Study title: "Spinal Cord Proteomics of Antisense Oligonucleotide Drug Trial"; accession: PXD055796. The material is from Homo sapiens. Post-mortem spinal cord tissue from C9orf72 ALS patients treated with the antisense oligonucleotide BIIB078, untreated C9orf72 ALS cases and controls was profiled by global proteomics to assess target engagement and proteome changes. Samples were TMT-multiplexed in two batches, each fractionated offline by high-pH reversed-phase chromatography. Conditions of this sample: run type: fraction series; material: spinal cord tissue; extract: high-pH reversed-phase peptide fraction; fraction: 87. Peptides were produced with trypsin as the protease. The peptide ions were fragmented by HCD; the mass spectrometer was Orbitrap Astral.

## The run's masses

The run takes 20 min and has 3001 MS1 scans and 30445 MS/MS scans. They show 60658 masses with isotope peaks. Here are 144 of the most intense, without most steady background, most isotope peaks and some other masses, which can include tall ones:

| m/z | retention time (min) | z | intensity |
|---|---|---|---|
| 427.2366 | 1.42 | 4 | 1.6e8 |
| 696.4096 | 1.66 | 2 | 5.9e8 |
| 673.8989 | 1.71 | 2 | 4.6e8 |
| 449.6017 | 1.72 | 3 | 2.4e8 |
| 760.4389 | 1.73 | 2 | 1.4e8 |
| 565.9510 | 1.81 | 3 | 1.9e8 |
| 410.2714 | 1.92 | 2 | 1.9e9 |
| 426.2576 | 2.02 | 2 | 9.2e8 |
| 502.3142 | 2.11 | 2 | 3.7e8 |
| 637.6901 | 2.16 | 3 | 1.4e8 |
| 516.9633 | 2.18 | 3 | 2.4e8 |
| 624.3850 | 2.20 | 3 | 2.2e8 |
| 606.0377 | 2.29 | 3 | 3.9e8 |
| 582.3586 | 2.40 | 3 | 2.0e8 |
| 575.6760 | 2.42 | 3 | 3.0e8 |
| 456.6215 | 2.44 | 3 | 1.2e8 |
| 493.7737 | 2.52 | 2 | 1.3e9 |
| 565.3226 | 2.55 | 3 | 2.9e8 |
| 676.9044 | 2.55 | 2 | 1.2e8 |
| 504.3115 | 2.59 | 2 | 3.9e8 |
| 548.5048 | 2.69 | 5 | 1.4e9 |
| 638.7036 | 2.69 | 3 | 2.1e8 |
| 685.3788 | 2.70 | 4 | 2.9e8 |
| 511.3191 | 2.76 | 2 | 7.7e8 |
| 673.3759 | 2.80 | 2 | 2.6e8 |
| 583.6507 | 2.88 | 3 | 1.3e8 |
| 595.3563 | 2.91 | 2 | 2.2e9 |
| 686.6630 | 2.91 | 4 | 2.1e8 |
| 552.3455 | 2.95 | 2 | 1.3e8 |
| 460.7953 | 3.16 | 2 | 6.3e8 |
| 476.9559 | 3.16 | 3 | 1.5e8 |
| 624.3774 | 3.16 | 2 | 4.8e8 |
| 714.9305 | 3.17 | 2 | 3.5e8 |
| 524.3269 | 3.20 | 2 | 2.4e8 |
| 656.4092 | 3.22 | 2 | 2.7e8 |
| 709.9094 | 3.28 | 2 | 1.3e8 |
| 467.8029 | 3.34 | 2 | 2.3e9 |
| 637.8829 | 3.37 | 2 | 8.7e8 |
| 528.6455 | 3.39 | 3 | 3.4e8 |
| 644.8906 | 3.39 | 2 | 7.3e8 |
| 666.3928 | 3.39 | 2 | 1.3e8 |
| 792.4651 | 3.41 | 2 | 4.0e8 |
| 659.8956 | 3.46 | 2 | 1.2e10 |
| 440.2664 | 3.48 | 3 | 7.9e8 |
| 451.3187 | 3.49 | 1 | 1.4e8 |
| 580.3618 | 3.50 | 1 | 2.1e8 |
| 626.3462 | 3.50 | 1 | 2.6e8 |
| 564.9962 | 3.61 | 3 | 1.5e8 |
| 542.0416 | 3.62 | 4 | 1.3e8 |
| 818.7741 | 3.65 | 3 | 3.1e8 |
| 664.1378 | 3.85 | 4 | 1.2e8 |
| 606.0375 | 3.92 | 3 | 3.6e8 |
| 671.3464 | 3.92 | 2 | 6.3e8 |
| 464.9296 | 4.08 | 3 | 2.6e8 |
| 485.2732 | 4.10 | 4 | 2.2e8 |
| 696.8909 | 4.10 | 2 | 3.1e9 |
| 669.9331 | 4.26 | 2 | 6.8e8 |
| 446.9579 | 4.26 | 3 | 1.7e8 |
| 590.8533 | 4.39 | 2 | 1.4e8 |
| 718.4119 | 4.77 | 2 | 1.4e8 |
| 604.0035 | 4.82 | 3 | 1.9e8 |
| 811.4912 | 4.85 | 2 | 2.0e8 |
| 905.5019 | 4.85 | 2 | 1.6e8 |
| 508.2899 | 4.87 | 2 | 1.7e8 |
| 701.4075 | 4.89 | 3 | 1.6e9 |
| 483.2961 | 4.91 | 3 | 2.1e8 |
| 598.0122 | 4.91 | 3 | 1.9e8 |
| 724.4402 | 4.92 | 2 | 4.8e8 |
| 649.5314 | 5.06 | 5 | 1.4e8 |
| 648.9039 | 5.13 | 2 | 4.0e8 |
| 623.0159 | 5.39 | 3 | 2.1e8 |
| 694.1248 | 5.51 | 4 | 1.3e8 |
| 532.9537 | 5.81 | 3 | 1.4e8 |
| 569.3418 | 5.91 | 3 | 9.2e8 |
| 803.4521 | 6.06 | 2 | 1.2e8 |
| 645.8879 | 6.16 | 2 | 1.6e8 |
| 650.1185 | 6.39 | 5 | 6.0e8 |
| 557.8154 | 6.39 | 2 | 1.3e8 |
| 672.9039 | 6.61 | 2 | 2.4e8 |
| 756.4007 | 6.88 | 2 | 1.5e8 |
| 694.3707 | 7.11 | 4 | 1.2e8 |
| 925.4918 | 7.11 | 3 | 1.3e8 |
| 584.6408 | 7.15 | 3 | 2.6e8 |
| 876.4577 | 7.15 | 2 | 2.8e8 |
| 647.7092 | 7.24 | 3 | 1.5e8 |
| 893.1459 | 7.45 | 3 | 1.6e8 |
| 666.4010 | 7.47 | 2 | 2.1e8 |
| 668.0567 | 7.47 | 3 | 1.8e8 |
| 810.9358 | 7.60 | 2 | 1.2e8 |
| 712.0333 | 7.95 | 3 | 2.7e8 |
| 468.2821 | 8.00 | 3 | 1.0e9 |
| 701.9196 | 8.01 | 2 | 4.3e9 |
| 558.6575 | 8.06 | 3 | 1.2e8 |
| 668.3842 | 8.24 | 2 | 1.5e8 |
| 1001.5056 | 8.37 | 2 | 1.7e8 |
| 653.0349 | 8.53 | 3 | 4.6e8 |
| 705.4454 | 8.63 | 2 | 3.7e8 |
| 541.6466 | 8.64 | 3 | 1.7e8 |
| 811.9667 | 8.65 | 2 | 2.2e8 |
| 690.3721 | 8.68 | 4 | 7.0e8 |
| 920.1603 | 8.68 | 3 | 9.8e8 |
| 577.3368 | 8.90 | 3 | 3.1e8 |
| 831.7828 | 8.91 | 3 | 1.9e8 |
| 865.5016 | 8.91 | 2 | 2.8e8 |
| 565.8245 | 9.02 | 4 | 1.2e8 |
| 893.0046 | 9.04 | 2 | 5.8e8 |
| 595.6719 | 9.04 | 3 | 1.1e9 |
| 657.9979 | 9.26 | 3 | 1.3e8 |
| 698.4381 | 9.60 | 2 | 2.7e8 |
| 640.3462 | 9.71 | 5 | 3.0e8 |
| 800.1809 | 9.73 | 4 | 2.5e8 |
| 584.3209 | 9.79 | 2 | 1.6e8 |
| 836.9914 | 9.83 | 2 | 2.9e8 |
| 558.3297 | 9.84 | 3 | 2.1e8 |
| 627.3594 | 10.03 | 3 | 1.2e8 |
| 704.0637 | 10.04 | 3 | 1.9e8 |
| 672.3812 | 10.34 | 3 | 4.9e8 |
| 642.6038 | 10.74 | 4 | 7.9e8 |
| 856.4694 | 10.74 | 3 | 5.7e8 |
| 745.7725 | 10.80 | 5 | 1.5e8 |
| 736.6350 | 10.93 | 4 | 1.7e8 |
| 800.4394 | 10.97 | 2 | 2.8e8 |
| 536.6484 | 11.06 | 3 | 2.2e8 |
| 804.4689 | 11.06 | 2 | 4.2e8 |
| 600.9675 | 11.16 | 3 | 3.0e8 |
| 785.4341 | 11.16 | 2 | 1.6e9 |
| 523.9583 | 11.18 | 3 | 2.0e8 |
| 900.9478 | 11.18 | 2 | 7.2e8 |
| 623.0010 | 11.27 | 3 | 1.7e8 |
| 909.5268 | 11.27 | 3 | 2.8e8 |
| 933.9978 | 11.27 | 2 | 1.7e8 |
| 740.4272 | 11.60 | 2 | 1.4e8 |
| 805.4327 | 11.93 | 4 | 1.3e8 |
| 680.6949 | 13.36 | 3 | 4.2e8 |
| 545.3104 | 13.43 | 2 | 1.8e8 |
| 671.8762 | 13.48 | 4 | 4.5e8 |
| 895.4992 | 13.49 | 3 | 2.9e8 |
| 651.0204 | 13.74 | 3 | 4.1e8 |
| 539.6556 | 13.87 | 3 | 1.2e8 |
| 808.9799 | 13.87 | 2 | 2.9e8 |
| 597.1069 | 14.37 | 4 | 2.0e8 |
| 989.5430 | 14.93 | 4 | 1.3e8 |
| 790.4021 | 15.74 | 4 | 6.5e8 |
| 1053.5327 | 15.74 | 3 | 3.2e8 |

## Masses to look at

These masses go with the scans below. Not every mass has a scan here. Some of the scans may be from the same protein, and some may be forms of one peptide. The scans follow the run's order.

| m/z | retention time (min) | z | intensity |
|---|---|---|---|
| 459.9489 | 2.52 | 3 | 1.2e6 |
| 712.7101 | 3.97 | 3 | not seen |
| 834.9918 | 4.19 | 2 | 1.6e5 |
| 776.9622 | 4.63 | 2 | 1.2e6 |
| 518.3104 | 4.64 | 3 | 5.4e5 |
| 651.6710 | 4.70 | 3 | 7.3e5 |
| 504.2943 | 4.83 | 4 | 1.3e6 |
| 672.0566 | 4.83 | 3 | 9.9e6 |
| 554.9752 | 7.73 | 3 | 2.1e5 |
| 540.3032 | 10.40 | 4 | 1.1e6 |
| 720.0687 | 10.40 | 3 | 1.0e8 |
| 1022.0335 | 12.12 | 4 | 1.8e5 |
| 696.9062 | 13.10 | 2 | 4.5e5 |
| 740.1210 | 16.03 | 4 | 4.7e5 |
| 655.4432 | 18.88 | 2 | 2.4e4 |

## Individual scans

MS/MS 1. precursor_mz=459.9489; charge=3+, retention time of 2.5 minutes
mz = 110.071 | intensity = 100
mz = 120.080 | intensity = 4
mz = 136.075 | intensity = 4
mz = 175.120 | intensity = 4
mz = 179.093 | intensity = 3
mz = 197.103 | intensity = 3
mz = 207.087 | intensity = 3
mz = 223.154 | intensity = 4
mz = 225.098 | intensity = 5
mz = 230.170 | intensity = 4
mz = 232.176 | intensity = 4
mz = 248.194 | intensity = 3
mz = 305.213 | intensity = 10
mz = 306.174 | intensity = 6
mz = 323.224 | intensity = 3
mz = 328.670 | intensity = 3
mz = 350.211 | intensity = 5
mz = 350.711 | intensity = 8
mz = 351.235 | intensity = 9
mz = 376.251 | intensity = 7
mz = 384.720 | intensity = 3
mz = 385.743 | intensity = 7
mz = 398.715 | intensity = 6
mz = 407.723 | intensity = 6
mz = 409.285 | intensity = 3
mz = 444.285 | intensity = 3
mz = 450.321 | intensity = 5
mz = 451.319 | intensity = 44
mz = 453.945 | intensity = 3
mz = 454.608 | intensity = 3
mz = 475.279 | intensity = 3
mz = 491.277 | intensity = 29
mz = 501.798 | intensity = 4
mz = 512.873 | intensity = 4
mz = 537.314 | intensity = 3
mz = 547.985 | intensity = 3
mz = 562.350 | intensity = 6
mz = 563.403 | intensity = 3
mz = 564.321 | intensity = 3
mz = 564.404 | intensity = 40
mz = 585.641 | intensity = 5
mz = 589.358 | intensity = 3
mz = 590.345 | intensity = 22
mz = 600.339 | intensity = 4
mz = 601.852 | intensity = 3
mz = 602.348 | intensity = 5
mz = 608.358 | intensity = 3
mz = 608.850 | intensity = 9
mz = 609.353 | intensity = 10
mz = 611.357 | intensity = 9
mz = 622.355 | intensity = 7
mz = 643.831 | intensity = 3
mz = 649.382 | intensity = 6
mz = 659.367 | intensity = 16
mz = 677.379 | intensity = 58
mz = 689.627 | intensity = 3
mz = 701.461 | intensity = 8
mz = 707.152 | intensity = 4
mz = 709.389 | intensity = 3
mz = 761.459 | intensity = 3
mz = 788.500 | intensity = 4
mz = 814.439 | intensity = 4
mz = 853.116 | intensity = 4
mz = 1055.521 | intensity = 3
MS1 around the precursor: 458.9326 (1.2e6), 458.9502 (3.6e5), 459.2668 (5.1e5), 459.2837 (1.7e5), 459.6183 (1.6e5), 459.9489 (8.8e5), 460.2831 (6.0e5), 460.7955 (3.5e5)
Suggested sequence: [TMTpro]-ADVSHLK[TMTpro], probability 99%
Peak assignments:
110.071  imm H
197.103  internal SH-CO
207.087  internal SH-H2O
225.098  internal SH
305.213  whole tag
351.235  y3 2+
376.251  b1
385.743  y4-H2O 2+
398.715  b5-H2O 2+
407.723  b5 2+
444.285  y5 2+
451.319  y1
453.945  p-H2O 3+
491.277  b2
501.798  y6 2+
562.350  a3
564.404  y2
590.345  b3
649.382  a4
659.367  b4-H2O
677.379  b4
701.461  y3
788.500  y4
814.439  b5

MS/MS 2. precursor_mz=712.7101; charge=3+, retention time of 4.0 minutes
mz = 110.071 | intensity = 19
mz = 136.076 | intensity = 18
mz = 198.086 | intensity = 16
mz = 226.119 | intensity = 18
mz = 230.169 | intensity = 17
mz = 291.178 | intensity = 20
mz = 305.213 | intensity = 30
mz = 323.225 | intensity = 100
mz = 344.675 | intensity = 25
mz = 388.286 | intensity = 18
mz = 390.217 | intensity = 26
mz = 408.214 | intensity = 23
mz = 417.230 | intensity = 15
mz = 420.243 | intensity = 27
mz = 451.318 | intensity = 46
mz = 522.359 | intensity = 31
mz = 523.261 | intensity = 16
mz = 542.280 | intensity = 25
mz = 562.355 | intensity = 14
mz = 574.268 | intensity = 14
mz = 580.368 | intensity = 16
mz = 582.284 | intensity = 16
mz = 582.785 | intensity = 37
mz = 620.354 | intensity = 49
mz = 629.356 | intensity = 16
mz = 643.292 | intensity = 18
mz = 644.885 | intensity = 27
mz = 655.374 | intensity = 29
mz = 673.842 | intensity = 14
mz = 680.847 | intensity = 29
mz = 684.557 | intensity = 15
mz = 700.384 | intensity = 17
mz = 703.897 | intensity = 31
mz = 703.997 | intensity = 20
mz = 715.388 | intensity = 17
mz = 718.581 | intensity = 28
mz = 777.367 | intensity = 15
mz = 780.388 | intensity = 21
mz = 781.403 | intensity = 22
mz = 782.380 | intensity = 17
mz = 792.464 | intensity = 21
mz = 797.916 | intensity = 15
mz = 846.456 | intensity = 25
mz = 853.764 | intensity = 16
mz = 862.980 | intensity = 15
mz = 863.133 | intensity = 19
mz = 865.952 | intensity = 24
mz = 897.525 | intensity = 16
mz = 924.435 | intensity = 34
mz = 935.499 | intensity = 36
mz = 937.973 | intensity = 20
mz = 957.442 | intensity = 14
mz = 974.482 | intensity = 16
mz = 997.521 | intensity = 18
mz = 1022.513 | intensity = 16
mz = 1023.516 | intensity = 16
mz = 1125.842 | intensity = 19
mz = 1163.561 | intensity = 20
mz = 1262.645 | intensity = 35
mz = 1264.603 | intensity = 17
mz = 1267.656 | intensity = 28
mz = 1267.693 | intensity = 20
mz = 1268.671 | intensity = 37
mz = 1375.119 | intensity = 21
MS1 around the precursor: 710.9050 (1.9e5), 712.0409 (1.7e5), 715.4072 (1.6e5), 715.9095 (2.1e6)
Suggested sequence: [TMTpro]-DTVC[Carbamidomethyl]SGVTGAM[Oxidation]NVAK[TMTpro] picked at isotope +2, probability 99%
Peak assignments:
305.213  whole tag
420.243  b1
451.318  y1
522.359  y2
620.354  b3
780.388  b4
924.435  b6
1023.516  b7
1163.561  b9-H2O
1267.693  y10

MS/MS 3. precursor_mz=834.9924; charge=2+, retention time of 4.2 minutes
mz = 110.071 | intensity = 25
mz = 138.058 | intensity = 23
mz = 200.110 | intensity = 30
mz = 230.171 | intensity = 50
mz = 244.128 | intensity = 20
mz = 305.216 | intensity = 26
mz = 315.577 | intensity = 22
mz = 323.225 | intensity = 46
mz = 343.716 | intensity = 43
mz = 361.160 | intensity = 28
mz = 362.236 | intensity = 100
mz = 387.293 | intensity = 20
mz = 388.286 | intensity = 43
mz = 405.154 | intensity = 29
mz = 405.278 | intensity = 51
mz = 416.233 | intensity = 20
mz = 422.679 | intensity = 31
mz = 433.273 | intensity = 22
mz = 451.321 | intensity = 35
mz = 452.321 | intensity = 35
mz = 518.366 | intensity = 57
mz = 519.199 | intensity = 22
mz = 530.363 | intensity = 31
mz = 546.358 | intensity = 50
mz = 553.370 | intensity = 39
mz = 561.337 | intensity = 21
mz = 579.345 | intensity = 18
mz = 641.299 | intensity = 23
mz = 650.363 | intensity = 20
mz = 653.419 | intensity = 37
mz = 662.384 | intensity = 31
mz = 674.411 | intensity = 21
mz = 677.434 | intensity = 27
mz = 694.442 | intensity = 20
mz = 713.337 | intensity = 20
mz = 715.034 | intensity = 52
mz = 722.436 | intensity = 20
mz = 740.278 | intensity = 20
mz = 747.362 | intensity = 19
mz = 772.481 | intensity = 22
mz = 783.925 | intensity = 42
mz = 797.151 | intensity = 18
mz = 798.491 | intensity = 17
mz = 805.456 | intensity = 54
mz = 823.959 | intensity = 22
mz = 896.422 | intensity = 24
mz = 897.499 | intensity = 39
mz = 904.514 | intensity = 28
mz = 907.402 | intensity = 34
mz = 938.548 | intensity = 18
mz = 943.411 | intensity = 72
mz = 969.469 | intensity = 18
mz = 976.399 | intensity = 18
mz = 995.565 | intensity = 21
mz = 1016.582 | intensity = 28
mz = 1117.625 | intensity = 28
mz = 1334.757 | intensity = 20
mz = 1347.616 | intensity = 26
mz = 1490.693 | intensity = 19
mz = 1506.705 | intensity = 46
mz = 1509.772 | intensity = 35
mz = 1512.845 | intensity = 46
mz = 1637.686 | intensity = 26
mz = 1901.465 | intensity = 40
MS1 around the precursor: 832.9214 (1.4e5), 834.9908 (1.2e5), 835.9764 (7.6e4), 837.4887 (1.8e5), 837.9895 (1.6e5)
Suggested sequence: [TMTpro]-GAIQGGLDTTK[TMTpro], probability 99%
Peak assignments:
305.216  whole tag
362.236  b1
405.278  a2
433.273  b2
451.321  y1
518.366  a3
546.358  b3
653.419  y3
674.411  b4
938.548  y6
995.565  y7
1016.582  b8
1117.625  b9

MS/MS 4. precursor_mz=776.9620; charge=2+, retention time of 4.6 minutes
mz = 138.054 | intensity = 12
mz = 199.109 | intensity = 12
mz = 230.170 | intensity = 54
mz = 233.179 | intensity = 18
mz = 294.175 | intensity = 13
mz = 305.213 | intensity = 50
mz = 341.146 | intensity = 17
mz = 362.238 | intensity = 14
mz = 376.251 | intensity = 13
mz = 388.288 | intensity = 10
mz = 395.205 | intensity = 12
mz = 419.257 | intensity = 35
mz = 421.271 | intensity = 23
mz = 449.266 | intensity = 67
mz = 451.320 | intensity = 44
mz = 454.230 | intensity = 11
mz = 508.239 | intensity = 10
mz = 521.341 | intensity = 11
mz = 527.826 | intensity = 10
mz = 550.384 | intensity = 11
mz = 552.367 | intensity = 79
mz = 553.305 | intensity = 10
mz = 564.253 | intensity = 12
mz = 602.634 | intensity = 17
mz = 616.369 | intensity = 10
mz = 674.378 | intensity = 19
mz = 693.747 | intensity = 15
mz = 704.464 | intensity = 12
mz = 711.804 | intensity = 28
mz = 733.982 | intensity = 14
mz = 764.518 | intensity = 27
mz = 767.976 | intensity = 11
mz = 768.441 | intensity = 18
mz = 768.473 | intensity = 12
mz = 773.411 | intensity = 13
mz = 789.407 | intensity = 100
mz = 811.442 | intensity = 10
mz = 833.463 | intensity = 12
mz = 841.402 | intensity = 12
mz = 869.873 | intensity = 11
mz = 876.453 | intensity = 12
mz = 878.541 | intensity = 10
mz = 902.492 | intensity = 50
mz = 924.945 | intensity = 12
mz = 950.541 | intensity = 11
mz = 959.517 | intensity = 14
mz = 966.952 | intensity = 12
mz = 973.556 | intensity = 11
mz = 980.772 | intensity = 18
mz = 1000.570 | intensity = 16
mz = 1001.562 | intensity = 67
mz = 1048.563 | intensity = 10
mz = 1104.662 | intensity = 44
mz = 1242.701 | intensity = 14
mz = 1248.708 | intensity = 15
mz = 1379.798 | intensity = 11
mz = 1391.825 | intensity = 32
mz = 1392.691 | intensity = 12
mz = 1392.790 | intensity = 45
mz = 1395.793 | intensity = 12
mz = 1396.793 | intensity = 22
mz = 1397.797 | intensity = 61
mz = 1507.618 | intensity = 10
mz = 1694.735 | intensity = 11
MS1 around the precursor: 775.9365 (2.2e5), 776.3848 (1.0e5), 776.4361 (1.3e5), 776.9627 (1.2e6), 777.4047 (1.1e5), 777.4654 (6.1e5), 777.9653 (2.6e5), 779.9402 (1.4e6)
Suggested sequence: [TMTpro]-GSPQDLVTK[TMTpro], probability 99%
Peak assignments:
305.213  whole tag
341.146  internal PQD
362.238  b1
421.271  a2
449.266  b2
451.320  y1
454.230  internal PQDL
552.367  y2
674.378  b4
764.518  y4
768.441  p-NH3 2+
789.407  b5
902.492  b6
1001.562  b7
1104.662  y7

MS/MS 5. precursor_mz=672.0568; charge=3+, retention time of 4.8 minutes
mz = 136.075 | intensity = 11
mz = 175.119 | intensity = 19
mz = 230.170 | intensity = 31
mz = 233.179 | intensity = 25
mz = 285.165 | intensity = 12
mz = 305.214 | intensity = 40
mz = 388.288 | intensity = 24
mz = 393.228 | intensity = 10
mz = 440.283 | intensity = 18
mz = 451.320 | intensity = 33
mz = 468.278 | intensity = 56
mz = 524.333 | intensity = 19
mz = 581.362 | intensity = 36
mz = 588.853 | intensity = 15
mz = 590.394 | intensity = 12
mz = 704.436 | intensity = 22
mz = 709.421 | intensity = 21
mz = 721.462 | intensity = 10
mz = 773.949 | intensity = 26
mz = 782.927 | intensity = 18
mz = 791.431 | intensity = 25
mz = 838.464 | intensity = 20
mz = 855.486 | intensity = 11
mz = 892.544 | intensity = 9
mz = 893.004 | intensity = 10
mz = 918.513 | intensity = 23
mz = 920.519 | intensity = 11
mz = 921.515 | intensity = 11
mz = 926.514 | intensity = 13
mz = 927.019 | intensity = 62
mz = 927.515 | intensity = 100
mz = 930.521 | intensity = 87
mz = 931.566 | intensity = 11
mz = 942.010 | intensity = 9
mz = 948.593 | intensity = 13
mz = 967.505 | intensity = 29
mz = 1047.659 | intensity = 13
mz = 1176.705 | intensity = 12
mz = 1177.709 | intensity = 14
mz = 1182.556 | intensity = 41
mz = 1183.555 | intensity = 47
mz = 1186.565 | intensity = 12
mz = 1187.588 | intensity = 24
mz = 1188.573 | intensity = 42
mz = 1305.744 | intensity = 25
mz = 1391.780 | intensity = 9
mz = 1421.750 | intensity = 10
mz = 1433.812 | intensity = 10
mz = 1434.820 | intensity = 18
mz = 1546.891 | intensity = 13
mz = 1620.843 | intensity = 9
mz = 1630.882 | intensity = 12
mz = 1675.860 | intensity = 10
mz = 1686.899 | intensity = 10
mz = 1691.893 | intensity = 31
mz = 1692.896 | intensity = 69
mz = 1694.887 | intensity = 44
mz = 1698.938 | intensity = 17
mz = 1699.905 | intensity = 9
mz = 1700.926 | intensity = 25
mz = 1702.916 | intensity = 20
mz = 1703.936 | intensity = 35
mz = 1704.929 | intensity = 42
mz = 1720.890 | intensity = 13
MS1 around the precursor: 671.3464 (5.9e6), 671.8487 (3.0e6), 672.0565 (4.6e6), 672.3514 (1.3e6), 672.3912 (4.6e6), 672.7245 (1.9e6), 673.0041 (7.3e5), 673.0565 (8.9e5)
Suggested sequence: [TMTpro]-YLQEEVNINRK[TMTpro], probability 99%
Peak assignments:
136.075  imm Y
305.214  whole tag
440.283  a1
451.320  y1
468.278  b1
524.333  y6 2+
581.362  b2
588.853  y7 2+
590.394  y2-NH3
704.436  y3-NH3
709.421  b3
721.462  y3
773.949  y10 2+
838.464  b4
931.566  y5-NH3
948.593  y5
967.505  b5
1047.659  y6
1176.705  y7
1177.709  y7 isotope
1305.744  y8
1433.812  y9
1546.891  y10

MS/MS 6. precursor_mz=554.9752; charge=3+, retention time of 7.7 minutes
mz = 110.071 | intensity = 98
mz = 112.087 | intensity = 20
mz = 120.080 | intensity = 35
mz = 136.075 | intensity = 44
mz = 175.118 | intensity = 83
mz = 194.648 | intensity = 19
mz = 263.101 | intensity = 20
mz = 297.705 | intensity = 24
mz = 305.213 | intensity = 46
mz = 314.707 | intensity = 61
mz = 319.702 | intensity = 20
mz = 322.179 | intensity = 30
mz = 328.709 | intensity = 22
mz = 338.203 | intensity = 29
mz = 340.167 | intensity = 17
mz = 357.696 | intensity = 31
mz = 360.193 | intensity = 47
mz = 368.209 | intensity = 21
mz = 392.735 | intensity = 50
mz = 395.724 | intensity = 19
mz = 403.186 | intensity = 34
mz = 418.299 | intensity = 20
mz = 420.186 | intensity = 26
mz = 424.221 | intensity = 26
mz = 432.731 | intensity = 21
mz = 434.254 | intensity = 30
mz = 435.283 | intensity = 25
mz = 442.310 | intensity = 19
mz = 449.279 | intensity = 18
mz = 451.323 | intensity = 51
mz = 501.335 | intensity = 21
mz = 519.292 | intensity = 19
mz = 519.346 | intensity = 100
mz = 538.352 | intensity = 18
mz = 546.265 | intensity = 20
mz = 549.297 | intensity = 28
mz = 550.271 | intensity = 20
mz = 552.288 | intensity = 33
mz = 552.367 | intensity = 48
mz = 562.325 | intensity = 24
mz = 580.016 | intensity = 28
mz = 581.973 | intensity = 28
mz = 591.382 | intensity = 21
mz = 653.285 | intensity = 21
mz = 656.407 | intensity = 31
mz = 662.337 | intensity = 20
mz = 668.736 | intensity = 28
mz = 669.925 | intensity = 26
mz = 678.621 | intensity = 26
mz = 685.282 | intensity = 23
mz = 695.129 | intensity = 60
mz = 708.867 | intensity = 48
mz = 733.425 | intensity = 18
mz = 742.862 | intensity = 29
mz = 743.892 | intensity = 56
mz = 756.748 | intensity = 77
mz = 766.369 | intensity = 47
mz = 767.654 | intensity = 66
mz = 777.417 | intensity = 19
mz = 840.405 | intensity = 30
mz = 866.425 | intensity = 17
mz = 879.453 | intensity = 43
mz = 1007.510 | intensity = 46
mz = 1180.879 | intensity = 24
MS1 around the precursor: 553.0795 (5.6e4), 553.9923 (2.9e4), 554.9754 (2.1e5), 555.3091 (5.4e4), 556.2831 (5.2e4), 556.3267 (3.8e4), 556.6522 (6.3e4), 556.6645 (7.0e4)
Suggested sequence: [TMTpro]-LTHQLLSEFDR, probability 99%
Peak assignments:
110.071  imm H
112.087  imm R-NH3
120.080  imm F
175.118  y1
305.213  whole tag
319.702  b3-H2O 2+
328.709  b3 2+
392.735  b4 2+
418.299  b1
420.186  y3-NH3
449.279  b5 2+
501.335  b2-H2O
519.346  b2
549.297  p-NH3 3+
653.285  y5
656.407  b3
766.369  y6
879.453  y7
1007.510  y8

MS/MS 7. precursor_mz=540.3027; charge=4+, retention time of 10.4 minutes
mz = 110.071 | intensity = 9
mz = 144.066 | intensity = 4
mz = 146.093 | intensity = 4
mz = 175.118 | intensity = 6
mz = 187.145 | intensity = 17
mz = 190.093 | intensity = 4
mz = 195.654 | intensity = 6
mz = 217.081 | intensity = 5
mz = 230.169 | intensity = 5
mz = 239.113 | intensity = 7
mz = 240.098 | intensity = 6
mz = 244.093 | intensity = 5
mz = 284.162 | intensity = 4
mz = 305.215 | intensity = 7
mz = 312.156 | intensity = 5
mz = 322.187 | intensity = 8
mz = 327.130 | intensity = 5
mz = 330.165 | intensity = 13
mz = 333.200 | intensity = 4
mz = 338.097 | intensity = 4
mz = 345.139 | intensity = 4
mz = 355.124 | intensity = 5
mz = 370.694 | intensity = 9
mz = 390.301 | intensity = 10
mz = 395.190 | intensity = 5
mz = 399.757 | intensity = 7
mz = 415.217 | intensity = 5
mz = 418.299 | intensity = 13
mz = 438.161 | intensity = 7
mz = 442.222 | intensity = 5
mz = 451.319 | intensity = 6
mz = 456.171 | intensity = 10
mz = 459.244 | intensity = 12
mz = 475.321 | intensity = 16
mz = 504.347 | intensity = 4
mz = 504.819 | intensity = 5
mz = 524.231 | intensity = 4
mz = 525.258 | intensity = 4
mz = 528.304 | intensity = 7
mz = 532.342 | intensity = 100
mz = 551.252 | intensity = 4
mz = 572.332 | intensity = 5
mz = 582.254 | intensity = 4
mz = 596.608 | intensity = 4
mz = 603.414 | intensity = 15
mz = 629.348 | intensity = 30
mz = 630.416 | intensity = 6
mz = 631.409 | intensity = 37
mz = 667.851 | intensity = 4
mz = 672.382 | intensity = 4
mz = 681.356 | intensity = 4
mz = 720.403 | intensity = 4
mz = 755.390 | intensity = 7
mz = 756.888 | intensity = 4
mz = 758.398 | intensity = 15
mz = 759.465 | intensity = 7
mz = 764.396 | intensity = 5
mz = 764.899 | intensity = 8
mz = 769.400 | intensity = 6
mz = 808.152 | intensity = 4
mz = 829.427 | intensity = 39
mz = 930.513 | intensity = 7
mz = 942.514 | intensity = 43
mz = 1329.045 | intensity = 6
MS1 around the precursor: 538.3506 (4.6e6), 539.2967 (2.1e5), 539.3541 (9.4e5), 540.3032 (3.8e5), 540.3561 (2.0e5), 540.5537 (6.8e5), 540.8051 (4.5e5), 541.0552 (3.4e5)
Suggested sequence: [TMTpro]-IGGVQQDTILAEGLHFR, probability 99%
Peak assignments:
110.071  imm H
175.118  y1
217.081  internal DT
244.093  internal QD
305.215  whole tag
312.156  internal DTI-H2O
322.187  y2
327.130  internal QDT-H2O
330.165  internal DTI
345.139  internal QDT
370.694  y6-H2O 2+
390.301  a1
415.217  y7 2+
418.299  b1
442.222  y3-NH3
459.244  y3
475.321  b2
504.347  a3
528.304  y9 2+
532.342  b3
572.332  y4
603.414  a4
629.348  y5
631.409  b4
755.390  y13-H2O 2+
758.398  y6
759.465  b5
764.396  y13 2+
764.899  y13 2+ isotope
829.427  y7
942.514  y8

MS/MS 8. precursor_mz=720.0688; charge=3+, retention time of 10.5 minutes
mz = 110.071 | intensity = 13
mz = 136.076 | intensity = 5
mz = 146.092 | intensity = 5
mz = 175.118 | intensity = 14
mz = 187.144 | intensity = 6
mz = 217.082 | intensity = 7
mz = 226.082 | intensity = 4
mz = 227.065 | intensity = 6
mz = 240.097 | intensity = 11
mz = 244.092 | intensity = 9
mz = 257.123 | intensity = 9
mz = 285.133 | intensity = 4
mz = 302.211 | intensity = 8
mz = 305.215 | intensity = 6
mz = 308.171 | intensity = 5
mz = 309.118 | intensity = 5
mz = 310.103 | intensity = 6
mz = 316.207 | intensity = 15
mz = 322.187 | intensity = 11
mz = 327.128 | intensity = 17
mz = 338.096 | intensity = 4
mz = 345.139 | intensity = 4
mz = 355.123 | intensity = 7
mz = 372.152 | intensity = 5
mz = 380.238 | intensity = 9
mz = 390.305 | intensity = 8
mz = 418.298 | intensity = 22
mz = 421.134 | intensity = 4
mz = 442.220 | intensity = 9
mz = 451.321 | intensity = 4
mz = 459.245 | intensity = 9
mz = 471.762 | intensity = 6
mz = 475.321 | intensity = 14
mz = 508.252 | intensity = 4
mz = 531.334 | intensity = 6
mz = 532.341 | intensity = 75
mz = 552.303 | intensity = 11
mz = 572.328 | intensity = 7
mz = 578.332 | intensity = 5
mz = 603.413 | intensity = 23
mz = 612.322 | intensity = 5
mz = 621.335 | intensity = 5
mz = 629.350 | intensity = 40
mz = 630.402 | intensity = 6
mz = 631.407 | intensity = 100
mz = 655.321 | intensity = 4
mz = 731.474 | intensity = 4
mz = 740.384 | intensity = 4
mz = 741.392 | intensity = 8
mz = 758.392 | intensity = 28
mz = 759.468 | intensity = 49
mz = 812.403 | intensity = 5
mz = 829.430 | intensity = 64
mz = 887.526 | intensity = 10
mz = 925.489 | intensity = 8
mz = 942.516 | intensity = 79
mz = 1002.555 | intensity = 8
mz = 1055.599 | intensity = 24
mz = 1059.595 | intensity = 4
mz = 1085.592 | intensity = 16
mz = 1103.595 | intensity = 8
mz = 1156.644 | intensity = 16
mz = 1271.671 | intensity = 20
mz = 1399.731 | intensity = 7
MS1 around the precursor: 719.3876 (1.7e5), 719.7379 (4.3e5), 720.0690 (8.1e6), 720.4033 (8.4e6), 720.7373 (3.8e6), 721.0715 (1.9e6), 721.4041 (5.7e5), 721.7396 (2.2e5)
Same neutral mass as scan 7, at another charge and at about the same time. Shared peaks include scan 7's y1, y2, y3, y4, y5, y6, y7 and y8.
Suggested sequence: [TMTpro]-IGGVQQDTILAEGLHFR, probability 99%
Peak assignments:
110.071  imm H
175.118  y1
217.082  internal DT
244.092  internal QD
257.123  internal QQ
285.133  internal HF
305.215  whole tag
308.171  internal GLH
322.187  y2
327.128  internal QDT-H2O
345.139  internal QDT
372.152  internal QQD
390.305  a1
418.298  b1
442.220  y3-NH3
459.245  y3
471.762  y8 2+
475.321  b2
532.341  b3
572.328  y4
603.413  a4
612.322  y5-NH3
629.350  y5
631.407  b4
731.474  a5
740.384  y6-H2O
758.392  y6
759.468  b5
812.403  y7-NH3
829.430  y7
887.526  b6
925.489  y8-NH3
942.516  y8
1002.555  b7
1055.599  y9
1085.592  b8-H2O
1103.595  b8
1156.644  y10
1271.671  y11
1399.731  y12

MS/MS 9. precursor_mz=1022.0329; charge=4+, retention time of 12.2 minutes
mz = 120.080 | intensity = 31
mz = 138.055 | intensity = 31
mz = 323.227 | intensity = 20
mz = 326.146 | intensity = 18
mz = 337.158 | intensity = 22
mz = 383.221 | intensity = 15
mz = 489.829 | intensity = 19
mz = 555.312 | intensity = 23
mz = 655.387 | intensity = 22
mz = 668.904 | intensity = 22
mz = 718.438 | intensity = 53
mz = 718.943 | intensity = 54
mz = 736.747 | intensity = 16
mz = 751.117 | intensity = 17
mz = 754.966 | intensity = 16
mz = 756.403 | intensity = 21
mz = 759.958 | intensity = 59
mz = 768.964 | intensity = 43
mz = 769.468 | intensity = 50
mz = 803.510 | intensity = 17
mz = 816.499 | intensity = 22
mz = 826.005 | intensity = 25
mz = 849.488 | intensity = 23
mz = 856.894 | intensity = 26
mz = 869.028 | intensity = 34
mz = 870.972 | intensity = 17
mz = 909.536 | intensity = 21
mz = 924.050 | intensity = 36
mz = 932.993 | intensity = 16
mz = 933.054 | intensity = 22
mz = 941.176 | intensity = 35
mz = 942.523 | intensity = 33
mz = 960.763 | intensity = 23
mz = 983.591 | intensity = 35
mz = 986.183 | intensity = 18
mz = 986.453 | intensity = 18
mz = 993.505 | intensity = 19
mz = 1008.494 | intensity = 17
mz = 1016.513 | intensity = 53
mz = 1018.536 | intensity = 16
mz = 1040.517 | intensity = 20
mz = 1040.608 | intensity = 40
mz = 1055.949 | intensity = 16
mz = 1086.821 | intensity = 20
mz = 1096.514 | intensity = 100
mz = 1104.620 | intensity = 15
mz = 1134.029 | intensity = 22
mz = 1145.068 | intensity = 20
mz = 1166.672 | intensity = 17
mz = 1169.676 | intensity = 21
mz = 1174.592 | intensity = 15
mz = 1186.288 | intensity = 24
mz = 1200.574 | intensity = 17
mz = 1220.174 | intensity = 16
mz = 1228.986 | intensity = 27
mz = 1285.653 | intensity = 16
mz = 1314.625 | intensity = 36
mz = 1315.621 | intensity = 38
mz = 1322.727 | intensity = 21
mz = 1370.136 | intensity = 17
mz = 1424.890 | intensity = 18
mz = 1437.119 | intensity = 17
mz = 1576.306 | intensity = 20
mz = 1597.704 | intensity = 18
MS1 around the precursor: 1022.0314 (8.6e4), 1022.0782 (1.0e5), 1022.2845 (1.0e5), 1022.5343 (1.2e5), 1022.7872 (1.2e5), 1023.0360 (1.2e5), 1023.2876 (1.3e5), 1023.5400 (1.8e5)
Suggested sequence: [TMTpro]-K[TMTpro]LQAETGVTISQVDEETFSVFAPTPSAMHEAR, probability 90%
Peak assignments:
120.080  imm F
489.829  b3 2+
668.904  b7 2+
718.438  b8 2+
718.943  b8 2+ isotope
759.958  b9-H2O 2+
768.964  b9 2+
769.468  b9 2+ isotope
816.499  b10-H2O 2+
869.028  b11 2+
924.050  b12-H2O 2+
933.054  b12 2+
1096.514  y10
1104.620  b15 2+
1314.625  y12
1315.621  y12 isotope

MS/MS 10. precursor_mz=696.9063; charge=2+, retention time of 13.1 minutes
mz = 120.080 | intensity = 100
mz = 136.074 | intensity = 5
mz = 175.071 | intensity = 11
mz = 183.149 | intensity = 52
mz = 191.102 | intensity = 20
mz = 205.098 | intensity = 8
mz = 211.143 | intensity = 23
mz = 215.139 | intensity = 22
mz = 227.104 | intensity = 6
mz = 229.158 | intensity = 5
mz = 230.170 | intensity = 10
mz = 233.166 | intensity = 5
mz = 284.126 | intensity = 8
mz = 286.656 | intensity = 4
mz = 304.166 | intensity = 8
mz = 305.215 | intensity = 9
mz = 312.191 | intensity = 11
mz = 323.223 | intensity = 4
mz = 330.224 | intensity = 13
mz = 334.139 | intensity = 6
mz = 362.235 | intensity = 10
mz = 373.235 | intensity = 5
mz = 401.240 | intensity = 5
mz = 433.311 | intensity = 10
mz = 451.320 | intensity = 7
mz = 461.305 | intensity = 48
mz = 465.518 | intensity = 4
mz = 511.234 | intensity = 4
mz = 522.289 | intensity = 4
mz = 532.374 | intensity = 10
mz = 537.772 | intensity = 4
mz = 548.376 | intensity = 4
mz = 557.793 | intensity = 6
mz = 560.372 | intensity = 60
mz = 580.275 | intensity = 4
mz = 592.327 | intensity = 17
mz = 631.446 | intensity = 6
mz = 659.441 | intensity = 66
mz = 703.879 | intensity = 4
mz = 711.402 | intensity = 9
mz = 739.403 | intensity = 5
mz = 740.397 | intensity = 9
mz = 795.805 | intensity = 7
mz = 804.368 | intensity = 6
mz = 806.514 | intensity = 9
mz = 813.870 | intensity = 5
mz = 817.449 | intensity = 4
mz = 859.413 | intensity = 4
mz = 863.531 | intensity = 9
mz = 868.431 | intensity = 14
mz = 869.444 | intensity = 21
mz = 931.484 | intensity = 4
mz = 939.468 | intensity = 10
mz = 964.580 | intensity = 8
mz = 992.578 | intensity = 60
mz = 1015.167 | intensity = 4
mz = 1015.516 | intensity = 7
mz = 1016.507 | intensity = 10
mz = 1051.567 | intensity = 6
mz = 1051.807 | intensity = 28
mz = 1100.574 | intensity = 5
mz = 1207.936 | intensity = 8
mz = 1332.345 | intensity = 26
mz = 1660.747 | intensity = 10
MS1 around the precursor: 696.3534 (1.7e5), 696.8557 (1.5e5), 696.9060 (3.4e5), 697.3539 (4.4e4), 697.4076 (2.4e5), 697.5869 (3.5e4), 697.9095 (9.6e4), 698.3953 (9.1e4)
Suggested sequence: [TMTpro]-GVVVFGEPITA, probability 99%
Peak assignments:
120.080  imm F
183.149  internal PI-CO
191.102  y2
205.098  internal FG
211.143  internal PI
215.139  internal IT
227.104  internal EP
284.126  internal GEP
304.166  internal VFG
305.215  whole tag
312.191  internal PIT
334.139  internal FGE
362.235  b1
401.240  y4
433.311  a2
461.305  b2
532.374  a3
560.372  b3
631.446  a4
659.441  b4
806.514  b5
863.531  b6
964.580  a7
992.578  b7

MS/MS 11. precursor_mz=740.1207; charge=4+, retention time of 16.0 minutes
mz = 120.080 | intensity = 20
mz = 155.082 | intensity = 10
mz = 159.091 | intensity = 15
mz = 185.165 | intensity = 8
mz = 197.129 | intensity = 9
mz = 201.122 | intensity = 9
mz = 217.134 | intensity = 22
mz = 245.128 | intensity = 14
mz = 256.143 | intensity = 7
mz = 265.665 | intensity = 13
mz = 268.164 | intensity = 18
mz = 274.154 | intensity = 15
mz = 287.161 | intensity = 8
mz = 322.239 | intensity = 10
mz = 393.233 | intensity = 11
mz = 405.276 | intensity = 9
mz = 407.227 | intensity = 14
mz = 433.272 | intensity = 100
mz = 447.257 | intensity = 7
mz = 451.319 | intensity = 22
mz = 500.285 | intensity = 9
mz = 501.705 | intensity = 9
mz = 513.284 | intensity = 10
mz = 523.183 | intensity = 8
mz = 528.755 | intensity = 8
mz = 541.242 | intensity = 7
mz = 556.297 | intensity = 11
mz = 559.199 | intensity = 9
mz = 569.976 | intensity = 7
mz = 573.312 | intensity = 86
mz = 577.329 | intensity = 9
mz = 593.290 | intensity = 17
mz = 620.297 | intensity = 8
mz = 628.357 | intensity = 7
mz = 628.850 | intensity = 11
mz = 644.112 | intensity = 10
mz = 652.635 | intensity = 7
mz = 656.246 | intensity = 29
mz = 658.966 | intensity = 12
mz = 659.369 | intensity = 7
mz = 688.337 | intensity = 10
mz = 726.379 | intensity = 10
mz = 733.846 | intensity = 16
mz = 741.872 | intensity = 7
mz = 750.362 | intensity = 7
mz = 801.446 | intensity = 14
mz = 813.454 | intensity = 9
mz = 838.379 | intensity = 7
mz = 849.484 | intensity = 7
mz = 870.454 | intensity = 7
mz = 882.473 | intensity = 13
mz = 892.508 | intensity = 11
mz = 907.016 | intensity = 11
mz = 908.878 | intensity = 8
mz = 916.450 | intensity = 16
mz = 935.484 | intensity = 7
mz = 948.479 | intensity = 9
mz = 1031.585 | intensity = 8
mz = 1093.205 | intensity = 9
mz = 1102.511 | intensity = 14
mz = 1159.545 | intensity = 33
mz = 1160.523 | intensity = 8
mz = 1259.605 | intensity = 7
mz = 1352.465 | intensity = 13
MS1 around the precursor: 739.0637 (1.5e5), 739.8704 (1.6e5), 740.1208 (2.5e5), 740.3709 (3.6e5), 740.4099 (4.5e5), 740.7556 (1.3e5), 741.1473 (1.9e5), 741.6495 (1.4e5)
Suggested sequence: [TMTpro]-QPPWC[Carbamidomethyl]DPLGPFVVGGEDLDPFGPR picked at isotope +1, probability 90%
Peak assignments:
120.080  imm F
159.091  imm W
268.164  internal PLG
287.161  y5 2+
405.276  a1
433.272  b1
500.285  internal PFVVG
559.199  internal PWC[Carbamidomethyl]D
573.312  y5
656.246  internal PPWC[Carbamidomethyl]D
688.337  y6
813.454  b4
916.450  y8
1102.511  y10
1159.545  y11

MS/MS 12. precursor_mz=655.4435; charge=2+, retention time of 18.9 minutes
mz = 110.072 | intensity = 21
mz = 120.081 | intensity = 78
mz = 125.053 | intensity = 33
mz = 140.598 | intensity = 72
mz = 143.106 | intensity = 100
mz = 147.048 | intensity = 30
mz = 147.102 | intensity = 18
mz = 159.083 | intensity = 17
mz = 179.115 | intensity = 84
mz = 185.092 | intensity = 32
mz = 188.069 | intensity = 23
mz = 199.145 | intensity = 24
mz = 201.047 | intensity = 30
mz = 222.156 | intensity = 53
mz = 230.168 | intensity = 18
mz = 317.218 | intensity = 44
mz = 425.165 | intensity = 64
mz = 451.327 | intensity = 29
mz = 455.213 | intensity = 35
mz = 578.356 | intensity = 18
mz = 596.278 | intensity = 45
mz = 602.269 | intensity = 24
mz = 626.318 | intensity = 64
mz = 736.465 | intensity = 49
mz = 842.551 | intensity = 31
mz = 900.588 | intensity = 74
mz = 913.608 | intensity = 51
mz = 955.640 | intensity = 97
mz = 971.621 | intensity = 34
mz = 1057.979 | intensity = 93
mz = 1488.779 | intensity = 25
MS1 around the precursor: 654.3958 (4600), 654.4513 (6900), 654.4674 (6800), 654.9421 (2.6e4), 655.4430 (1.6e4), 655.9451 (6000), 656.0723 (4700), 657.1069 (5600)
Suggested sequence: not identified

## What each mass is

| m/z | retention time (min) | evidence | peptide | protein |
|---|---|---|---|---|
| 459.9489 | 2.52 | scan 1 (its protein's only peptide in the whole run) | [TMTpro]-ADVSHLK[TMTpro] | PLEKHD1 (rests on one peptide) |
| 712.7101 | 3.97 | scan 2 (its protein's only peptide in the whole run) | [TMTpro]-DTVC[Carbamidomethyl]SGVTGAM[Oxidation]NVAK[TMTpro] picked at isotope +2 | PLIN4 (rests on one peptide) |
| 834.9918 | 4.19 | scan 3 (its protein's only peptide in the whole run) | [TMTpro]-GAIQGGLDTTK[TMTpro] | PLIN4 (rests on one peptide) |
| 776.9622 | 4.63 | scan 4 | [TMTpro]-GSPQDLVTK[TMTpro] | COL12A1 |
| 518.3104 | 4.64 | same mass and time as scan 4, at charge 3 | [TMTpro]-GSPQDLVTK[TMTpro] | COL12A1 |
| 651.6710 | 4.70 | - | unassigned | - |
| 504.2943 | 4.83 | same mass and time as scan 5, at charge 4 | [TMTpro]-YLQEEVNINRK[TMTpro] | SEPTIN9 |
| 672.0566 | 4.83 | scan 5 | [TMTpro]-YLQEEVNINRK[TMTpro] | SEPTIN9 |
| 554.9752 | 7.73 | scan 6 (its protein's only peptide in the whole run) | [TMTpro]-LTHQLLSEFDR | NTAN1 (rests on one peptide) |
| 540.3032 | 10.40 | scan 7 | [TMTpro]-IGGVQQDTILAEGLHFR | PHB2 |
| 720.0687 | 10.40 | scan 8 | [TMTpro]-IGGVQQDTILAEGLHFR | PHB2 |
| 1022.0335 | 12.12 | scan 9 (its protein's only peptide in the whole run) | [TMTpro]-K[TMTpro]LQAETGVTISQVDEETFSVFAPTPSAMHEAR | PNPT1 (rests on one peptide) |
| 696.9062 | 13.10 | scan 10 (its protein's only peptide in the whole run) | [TMTpro]-GVVVFGEPITA | DPYSL4 (rests on one peptide) |
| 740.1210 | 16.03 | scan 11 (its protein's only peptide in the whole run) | [TMTpro]-QPPWC[Carbamidomethyl]DPLGPFVVGGEDLDPFGPR picked at isotope +1 | PSMF1 (rests on one peptide) |
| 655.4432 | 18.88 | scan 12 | unassigned | - |

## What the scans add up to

- Scans 2 and 3: 2 peptides of Perilipin-4 (PLIN4, Q96Q06). These scans cover residues 269-283 and 746-756 of its 1371 residues.